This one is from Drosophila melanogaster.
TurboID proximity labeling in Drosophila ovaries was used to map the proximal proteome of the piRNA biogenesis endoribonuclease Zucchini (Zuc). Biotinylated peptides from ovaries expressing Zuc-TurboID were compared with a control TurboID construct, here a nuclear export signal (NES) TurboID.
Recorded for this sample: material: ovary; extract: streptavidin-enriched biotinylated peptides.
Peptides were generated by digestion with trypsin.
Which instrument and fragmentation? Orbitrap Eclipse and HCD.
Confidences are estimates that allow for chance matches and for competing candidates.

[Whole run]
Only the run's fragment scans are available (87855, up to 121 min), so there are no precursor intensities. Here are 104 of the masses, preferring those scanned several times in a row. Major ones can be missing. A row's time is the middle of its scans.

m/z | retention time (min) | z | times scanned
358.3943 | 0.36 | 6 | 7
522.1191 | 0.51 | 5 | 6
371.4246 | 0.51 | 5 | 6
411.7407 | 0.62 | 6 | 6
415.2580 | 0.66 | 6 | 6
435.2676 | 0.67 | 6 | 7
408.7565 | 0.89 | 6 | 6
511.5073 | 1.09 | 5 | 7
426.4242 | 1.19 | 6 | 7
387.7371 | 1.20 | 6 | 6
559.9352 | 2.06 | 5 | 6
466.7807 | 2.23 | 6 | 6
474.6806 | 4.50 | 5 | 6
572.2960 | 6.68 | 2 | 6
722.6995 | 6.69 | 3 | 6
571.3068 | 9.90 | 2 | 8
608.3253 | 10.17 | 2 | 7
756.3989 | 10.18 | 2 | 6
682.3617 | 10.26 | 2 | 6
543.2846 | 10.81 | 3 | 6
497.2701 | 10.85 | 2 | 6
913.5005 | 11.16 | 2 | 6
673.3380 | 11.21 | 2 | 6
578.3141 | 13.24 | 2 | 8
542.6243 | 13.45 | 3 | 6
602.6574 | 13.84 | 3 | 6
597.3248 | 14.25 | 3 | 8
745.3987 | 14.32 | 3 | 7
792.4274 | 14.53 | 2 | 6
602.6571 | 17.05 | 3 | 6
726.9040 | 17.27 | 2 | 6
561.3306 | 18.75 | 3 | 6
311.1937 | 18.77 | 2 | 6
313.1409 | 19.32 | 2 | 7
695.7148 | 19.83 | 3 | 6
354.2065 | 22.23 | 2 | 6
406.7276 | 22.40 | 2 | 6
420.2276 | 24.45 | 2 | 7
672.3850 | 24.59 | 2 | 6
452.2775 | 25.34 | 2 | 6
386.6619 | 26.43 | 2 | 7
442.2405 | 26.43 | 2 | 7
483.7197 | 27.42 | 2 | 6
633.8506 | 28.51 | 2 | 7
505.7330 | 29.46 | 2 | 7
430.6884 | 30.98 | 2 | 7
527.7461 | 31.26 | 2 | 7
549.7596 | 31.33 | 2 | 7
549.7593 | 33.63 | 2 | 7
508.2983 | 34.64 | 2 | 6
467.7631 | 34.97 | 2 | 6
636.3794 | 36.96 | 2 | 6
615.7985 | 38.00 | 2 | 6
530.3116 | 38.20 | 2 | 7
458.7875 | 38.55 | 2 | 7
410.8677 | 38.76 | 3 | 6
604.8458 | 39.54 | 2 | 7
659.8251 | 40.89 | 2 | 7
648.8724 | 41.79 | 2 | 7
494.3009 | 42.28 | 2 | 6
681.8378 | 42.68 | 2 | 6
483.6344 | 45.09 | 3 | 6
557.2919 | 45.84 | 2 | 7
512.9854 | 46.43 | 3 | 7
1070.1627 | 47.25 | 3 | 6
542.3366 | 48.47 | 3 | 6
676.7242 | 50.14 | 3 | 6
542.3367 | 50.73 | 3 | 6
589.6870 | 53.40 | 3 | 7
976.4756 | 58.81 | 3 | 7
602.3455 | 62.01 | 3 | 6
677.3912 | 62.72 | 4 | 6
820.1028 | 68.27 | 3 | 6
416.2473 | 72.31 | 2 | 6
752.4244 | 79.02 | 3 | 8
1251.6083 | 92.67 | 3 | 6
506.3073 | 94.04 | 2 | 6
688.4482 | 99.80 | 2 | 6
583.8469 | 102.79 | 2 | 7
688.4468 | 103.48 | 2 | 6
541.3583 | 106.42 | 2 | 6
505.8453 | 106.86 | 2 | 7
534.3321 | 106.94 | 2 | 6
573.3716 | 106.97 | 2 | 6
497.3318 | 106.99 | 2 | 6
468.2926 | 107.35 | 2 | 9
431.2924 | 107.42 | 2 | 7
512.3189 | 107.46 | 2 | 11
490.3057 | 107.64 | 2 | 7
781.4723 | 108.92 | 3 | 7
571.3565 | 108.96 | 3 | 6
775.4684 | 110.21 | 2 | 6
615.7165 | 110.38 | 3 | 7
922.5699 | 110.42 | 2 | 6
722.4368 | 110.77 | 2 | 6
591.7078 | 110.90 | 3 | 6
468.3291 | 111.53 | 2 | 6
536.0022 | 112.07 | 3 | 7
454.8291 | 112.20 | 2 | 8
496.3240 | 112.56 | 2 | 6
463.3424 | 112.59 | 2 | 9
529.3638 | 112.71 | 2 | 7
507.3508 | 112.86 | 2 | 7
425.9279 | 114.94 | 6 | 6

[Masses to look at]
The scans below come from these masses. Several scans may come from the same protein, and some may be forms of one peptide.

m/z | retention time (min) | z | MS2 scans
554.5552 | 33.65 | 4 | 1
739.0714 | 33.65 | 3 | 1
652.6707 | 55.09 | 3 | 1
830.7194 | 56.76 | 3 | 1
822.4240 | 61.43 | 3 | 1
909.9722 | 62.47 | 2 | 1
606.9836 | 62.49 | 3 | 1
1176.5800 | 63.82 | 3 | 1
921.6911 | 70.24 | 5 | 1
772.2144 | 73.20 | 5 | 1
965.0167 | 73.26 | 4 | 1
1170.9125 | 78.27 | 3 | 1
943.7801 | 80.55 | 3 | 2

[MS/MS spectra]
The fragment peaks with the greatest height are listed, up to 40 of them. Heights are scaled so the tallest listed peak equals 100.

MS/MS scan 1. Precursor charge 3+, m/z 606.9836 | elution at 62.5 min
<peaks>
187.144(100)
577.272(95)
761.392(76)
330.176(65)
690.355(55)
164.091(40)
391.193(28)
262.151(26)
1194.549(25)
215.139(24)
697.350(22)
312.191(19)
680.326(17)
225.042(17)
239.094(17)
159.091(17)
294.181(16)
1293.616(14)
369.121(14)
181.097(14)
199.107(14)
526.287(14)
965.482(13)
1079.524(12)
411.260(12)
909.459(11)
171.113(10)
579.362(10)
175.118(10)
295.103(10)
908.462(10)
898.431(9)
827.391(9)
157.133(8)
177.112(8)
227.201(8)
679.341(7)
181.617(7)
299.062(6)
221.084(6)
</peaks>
Call: TIPTLVDNGFALWESR
Probability correct: 0.75
Alternative assignments: TIPTLVDNGFAIWESR (confidence 0.25)
Protein: Glutathione S-transferase D1 (GstD1, P20432) (or a close relative)
Annotation for the first candidate: 175.118 y1, 262.151 y2, 391.193 y3, 577.272 y4, 690.355 y5, 761.392 y6, 908.462 y7, 965.482 y8, 1079.524 y9, 1194.549 y10, 1293.616 y11, 215.139 b2, 312.191 b3, 294.181 b3-H2O, 187.144 a2, 171.113 internal-PT-CO, 181.097 internal-PT-H2O, 199.107 internal-PT, 411.260 internal-PTLV, 526.287 internal-PTLVD, 159.091 W immonium, 909.459 y7 isotope

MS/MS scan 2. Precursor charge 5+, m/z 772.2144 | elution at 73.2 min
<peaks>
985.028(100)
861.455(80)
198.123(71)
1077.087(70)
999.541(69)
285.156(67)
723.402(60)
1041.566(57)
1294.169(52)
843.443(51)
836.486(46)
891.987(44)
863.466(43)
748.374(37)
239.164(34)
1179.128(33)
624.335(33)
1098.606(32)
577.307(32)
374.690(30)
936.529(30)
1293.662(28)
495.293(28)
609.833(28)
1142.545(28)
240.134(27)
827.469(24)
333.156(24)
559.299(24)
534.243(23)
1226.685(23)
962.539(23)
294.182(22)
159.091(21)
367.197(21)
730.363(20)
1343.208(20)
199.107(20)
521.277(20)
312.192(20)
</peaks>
Call: (+57.02)-INPQHTIPTLVDNGFALWESRAIQVYLVEKYGK
Probability correct: 0.70
Protein: Glutathione S-transferase D1 (GstD1, P20432), if the peptide is right
Annotation: 367.197 y3, 495.293 y4, 624.335 y5, 723.402 y6, 836.486 y7, 999.541 y8, 1098.606 y9, 1226.685 y10, 827.469 y14 2+, 891.987 y15 2+, 985.028 y16 2+, 1041.566 y17 2+, 1077.087 y18 2+, 1179.128 y20 2+, 1293.662 y22 2+, 1343.208 y23 2+, 285.156 b2, 748.374 b6, 374.690 b6 2+, 861.455 b7, 730.363 b6-H2O, 843.443 b7-H2O, 521.277 b9-H2O 2+, 199.107 internal-PT, 294.182 internal-TIP-H2O, 312.192 internal-TIP, 577.307 internal-PQHTI, 159.091 W immonium, 1294.169 y22 2+ isotope

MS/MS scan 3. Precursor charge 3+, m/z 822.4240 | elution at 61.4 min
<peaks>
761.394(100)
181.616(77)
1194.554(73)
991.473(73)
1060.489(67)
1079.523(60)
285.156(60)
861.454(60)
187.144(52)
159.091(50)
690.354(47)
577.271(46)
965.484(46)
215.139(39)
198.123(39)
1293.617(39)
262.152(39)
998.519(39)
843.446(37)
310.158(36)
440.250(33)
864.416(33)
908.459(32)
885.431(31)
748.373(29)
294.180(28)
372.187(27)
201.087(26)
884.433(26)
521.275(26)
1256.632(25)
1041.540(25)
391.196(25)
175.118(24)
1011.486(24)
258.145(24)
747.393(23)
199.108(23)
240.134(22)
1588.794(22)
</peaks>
Call: (+57.02)-INPQHTIPTLVDNGFALWESR
Probability correct: 0.55
Alternative assignments: (+57.02)-LNPQHTIPTLVDNGFAIWESR (confidence 0.20)
Protein: Glutathione S-transferase D1 (GstD1, P20432) (or a close relative), if the peptide is right
Annotation for the first candidate: 175.118 y1, 262.152 y2, 391.196 y3, 577.271 y4, 690.354 y5, 761.394 y6, 908.459 y7, 965.484 y8, 1079.523 y9, 1194.554 y10, 1293.617 y11, 285.156 b2, 748.373 b6, 861.454 b7, 843.446 b7-H2O, 1041.540 b9-H2O, 521.275 b9-H2O 2+, 187.144 internal-TI-CO, 199.108 internal-PT, 215.139 internal-TI, 159.091 W immonium

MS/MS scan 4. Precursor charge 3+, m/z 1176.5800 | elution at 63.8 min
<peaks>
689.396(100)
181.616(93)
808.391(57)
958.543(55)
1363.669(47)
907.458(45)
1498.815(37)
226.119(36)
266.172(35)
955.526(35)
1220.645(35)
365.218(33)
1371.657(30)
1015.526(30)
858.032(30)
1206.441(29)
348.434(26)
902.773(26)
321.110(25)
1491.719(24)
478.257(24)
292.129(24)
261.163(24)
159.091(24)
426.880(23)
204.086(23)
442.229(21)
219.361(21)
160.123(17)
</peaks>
Call: AVINQRLYFDM(+15.99)GTLYQSFANYYYPQVFAK isolated at M+1
Probability correct: 0.60
Protein: Glutathione S-transferase D1 (GstD1, P20432), if the peptide is right
Annotation: 365.218 y3, 689.396 y6, 1015.526 y8, 1363.669 y11, 958.543 b8, 1220.645 b10

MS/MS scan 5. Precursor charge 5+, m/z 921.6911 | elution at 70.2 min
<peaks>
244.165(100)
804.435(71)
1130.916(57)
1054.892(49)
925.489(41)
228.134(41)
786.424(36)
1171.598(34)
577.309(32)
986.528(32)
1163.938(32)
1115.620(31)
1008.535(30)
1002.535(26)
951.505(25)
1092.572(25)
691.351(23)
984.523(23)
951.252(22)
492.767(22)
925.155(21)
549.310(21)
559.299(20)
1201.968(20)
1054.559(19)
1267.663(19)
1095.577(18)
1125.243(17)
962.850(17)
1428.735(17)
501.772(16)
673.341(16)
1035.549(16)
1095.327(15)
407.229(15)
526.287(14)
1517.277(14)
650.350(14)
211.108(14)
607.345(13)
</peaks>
Call: INPQHTIPTLVDNGFALWESRAIQVYLVEKYGKTDSLYPK
Probability correct: 0.99
Protein: Glutathione S-transferase D1 (GstD1, P20432)
Annotation: 244.165 y2, 407.229 y3, 607.345 y5, 951.505 y8, 1008.535 y9, 1171.598 y10, 650.350 y11 2+, 1428.735 y12, 925.155 y23 3+, 962.850 y24 3+, 986.528 y25 3+, 1035.549 y26 3+, 1054.559 y27 3+, 1092.572 y28 3+, 1130.916 y29 3+, 1163.938 y30 3+, 1267.663 y33 3+, 228.134 b2, 691.351 b6, 804.435 b7, 1002.535 b9, 501.772 b9 2+, 1115.620 b10, 211.108 b2-NH3, 673.341 b6-H2O, 786.424 b7-H2O, 984.523 b9-H2O, 492.767 b9-H2O 2+, 549.310 b10-H2O 2+, 526.287 internal-PTLVD, 577.309 internal-PQHTI, 925.489 y23 3+ isotope, 1054.892 y27 3+ isotope

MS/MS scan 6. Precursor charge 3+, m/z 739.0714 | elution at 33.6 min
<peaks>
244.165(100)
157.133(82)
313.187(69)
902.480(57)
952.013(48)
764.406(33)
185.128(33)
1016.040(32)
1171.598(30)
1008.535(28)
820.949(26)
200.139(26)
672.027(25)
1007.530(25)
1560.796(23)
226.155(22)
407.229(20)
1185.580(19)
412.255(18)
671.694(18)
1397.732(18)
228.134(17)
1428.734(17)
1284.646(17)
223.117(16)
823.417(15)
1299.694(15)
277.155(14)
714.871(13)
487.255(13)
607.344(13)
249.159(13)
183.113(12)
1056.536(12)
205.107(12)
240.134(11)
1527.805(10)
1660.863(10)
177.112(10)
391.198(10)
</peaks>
Against scan 5, this peptide measures about 2389.23 Da lighter. Shared peaks include that scan's y2, y3, y5, y9, y10 and y12.
Call: AIQVYLVEKYGKTDSLYPK
Probability correct: 0.99
Protein: Glutathione S-transferase D1 (GstD1, P20432)
Annotation: 244.165 y2, 407.229 y3, 607.344 y5, 823.417 y7, 1008.535 y9, 1171.598 y10, 1299.694 y11, 1428.734 y12, 714.871 y12 2+, 1527.805 y13, 764.406 y13 2+, 820.949 y14 2+, 902.480 y15 2+, 952.013 y16 2+, 1016.040 y17 2+, 185.128 b2, 313.187 b3, 412.255 b4, 226.155 y2-H2O, 1007.530 y17-NH3 2+, 157.133 a2, 200.139 internal-QV-CO, 228.134 internal-QV, 249.159 internal-YL-CO, 277.155 internal-YL, 391.198 internal-QVY

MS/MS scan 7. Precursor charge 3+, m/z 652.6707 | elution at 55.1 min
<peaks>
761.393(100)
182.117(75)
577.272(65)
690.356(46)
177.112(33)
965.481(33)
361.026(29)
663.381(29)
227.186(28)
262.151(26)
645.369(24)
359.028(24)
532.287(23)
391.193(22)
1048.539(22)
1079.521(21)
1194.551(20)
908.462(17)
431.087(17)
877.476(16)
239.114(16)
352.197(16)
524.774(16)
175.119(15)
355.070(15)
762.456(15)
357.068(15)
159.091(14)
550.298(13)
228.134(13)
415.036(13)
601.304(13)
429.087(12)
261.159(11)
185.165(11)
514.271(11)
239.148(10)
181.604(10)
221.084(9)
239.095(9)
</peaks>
Call: HTIPTLVDNGFALWESR
Probability correct: 0.75
Alternative assignments: HTIPTLVDNGFAIWESR (confidence 0.25)
Protein: Glutathione S-transferase D1 (GstD1, P20432) (or a close relative)
Annotation for the first candidate: 175.119 y1, 262.151 y2, 391.193 y3, 577.272 y4, 690.356 y5, 761.393 y6, 908.462 y7, 965.481 y8, 1079.521 y9, 1194.551 y10, 239.114 b2, 352.197 b3, 550.298 b5, 663.381 b6, 762.456 b7, 877.476 b8, 1048.539 b10, 524.774 b10 2+, 532.287 b5-H2O, 645.369 b6-H2O, 159.091 W immonium

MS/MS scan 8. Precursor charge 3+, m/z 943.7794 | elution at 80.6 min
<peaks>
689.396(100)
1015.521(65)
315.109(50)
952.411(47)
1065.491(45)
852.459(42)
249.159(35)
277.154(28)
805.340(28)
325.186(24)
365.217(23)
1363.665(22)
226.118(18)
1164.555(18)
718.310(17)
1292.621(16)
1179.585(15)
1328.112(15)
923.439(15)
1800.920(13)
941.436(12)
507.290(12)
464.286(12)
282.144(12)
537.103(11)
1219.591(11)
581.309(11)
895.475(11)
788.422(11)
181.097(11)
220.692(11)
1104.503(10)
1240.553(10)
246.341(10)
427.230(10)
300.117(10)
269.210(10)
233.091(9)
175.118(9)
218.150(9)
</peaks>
Call: LYFDMGTLYQSFANYYYPQVFAK
Probability correct: 0.99
Protein: Glutathione S-transferase D1 (GstD1, P20432)
Annotation: 218.150 y2, 365.217 y3, 464.286 y4, 689.396 y6, 852.459 y7, 1015.521 y8, 1292.621 y10, 1363.665 y11, 277.154 b2, 941.436 b8, 1104.503 b9, 249.159 a2, 226.118 internal-PQ, 325.186 internal-PQV

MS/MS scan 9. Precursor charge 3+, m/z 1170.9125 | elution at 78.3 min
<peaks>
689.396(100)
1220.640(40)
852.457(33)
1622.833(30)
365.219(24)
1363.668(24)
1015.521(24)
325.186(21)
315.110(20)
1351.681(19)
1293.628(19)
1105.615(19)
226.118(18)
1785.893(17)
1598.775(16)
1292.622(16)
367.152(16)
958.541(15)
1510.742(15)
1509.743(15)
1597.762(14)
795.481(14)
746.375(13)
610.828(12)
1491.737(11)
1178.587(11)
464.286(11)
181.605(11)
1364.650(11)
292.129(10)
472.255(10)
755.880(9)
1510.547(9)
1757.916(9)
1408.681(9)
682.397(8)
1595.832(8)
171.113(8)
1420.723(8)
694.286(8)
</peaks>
Against scan 8, this peptide measures about 681.40 Da heavier. Recurring here: that scan's y3, y4, y6, y7, y8, y10 and y11. Shifted by that mass: that scan's b2 to 958.541 (b8 here), b8 to 1622.833 (b14 here), b9 to 1785.893 (b15 here).
Call: AVINQRLYFDMGTLYQSFANYYYPQVFAK
Probability correct: 0.99
Protein: Glutathione S-transferase D1 (GstD1, P20432)
Annotation: 365.219 y3, 464.286 y4, 689.396 y6, 852.457 y7, 1015.521 y8, 1178.587 y9, 1292.622 y10, 1363.668 y11, 1510.742 y12, 755.880 y12 2+, 1597.762 y13, 171.113 b2, 682.397 b6, 795.481 b7, 958.541 b8, 1105.615 b9, 1220.640 b10, 610.828 b10 2+, 1351.681 b11, 1509.743 b13, 1622.833 b14, 1785.893 b15, 1491.737 b13-H2O, 746.375 b13-H2O 2+, 226.118 internal-PQ, 292.129 internal-YQ, 325.186 internal-PQV, 472.255 internal-PQVF, 1293.628 y10 isotope, 1598.775 y13 isotope

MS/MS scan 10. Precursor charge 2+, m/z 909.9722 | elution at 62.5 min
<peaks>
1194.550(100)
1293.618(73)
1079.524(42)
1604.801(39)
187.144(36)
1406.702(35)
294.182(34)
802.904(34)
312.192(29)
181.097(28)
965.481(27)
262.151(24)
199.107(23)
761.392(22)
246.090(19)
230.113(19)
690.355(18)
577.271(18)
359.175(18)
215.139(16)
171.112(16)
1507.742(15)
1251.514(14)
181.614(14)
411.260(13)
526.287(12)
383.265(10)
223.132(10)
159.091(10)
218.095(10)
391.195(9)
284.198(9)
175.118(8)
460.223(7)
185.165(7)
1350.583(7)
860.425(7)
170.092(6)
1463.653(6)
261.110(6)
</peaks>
Call: TIPTLVDNGFALWESR
Probability correct: 0.75
Alternative assignments: TIPTLVDNGFAIWESR (confidence 0.25)
Protein: Glutathione S-transferase D1 (GstD1, P20432) (or a close relative)
Annotation for the first candidate: 175.118 y1, 262.151 y2, 391.195 y3, 577.271 y4, 690.355 y5, 761.392 y6, 965.481 y8, 1079.524 y9, 1194.550 y10, 1293.618 y11, 1406.702 y12, 1507.742 y13, 1604.801 y14, 802.904 y14 2+, 215.139 b2, 312.192 b3, 294.182 b3-H2O, 187.144 a2, 284.198 a3, 171.112 internal-PT-CO, 181.097 internal-PT-H2O, 199.107 internal-PT, 411.260 internal-PTLV, 526.287 internal-PTLVD, 159.091 W immonium

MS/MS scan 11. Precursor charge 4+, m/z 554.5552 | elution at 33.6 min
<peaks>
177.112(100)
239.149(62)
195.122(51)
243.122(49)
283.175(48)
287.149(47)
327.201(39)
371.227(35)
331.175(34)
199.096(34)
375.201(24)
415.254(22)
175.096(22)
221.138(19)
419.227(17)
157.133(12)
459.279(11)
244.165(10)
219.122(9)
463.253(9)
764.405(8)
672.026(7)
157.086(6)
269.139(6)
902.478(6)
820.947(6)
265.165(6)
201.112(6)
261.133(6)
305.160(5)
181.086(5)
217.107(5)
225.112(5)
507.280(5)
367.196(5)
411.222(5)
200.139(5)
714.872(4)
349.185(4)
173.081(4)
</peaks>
Same neutral mass as scan 6, in a different charge state and at about the same time. The peaks in common include that scan's y2, y12 2+, y13 2+, y14 2+ and y15 2+.
Call: AIQVYLVEKYGKTDSLYPK
Probability correct: 0.90
Protein: Glutathione S-transferase D1 (GstD1, P20432)
Annotation: 244.165 y2, 714.872 y12 2+, 764.405 y13 2+, 820.947 y14 2+, 902.478 y15 2+, 157.133 a2

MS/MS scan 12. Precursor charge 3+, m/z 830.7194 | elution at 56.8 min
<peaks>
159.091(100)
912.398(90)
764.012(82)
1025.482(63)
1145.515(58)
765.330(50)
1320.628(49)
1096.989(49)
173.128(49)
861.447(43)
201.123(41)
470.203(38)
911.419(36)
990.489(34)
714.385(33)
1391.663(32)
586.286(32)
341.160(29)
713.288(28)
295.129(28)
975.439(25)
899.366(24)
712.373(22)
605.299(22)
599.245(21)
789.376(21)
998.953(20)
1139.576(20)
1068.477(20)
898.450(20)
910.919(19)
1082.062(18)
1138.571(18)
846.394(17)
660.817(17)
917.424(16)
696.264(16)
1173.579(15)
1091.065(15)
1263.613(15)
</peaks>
Call: VTPGWEENWAGC(+57.02)LEFKKYFE
Probability correct: 0.99
Protein: Glutathione S-transferase D1 (GstD1, P20432)
Annotation: 295.129 y2, 586.286 y4, 714.385 y5, 861.447 y6, 990.489 y7, 1263.613 y9, 1320.628 y10, 660.817 y10 2+, 1391.663 y11, 789.376 y12 2+, 846.394 y13 2+, 910.919 y14 2+, 975.439 y15 2+, 1068.477 y16 2+, 1096.989 y17 2+, 1145.515 y18 2+, 764.012 y18 3+, 201.123 b2, 173.128 a2, 341.160 internal-PGW, 470.203 internal-PGWE, 599.245 internal-PGWEE, 713.288 internal-PGWEEN, 159.091 W immonium, 911.419 y14 2+ isotope

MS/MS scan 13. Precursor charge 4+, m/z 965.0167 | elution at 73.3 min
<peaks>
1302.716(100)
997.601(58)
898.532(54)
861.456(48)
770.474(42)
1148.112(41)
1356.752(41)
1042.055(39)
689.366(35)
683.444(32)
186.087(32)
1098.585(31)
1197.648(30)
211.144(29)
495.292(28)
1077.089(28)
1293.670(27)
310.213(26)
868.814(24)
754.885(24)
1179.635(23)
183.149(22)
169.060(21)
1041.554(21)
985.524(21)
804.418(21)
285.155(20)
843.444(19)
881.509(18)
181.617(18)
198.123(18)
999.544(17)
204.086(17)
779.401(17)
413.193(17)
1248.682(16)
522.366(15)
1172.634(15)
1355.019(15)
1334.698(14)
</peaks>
Call: (+57.02)-INPQHTIPTLVDNGFALWESRAIQVYLVEKYGK
Probability correct: 0.25
Protein: Glutathione S-transferase D1 (GstD1, P20432), if the peptide is right
Annotation: 495.292 y4, 999.544 y8, 1077.089 y18 2+, 1293.670 y22 2+, 285.155 b2, 861.456 b7, 1172.634 b10, 779.401 b14 2+, 1334.698 y23-NH3 2+, 843.444 b7-H2O

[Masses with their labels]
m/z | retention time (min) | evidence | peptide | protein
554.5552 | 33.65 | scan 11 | AIQVYLVEKYGKTDSLYPK | GstD1
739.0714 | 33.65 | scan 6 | AIQVYLVEKYGKTDSLYPK | GstD1
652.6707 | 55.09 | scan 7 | HTIPTLVDNGFALWESR (I or L uncertain) | GstD1 (or a close relative)
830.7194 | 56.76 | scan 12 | VTPGWEENWAGC(+57.02)LEFKKYFE | GstD1
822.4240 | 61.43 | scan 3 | (+57.02)-INPQHTIPTLVDNGFALWESR (uncertain) | GstD1 (or a close relative), if the peptide is right
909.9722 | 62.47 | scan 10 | TIPTLVDNGFALWESR (I or L uncertain) | GstD1 (or a close relative)
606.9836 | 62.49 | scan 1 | TIPTLVDNGFALWESR (I or L uncertain) | GstD1 (or a close relative)
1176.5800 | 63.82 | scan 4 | AVINQRLYFDM(+15.99)GTLYQSFANYYYPQVFAK isolated at M+1 (uncertain) | GstD1, if the peptide is right
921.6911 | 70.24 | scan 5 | INPQHTIPTLVDNGFALWESRAIQVYLVEKYGKTDSLYPK | GstD1
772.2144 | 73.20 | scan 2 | (+57.02)-INPQHTIPTLVDNGFALWESRAIQVYLVEKYGK (uncertain) | GstD1, if the peptide is right
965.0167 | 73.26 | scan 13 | (+57.02)-INPQHTIPTLVDNGFALWESRAIQVYLVEKYGK (only a guess) | GstD1, if the peptide is right
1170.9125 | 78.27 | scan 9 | AVINQRLYFDMGTLYQSFANYYYPQVFAK | GstD1
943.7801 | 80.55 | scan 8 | LYFDMGTLYQSFANYYYPQVFAK | GstD1

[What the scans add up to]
- Scans 1, 5, 6, 7, 8, 9, 10, 11 and 12: 7 peptides of Glutathione S-transferase D1 (GstD1, P20432). These scans cover residues 47-86, 92-120 and 190-209 of its 209 residues. 2 of the peptides could also come from a close relative. Scans 2, 3, 4 and 13 may belong here too.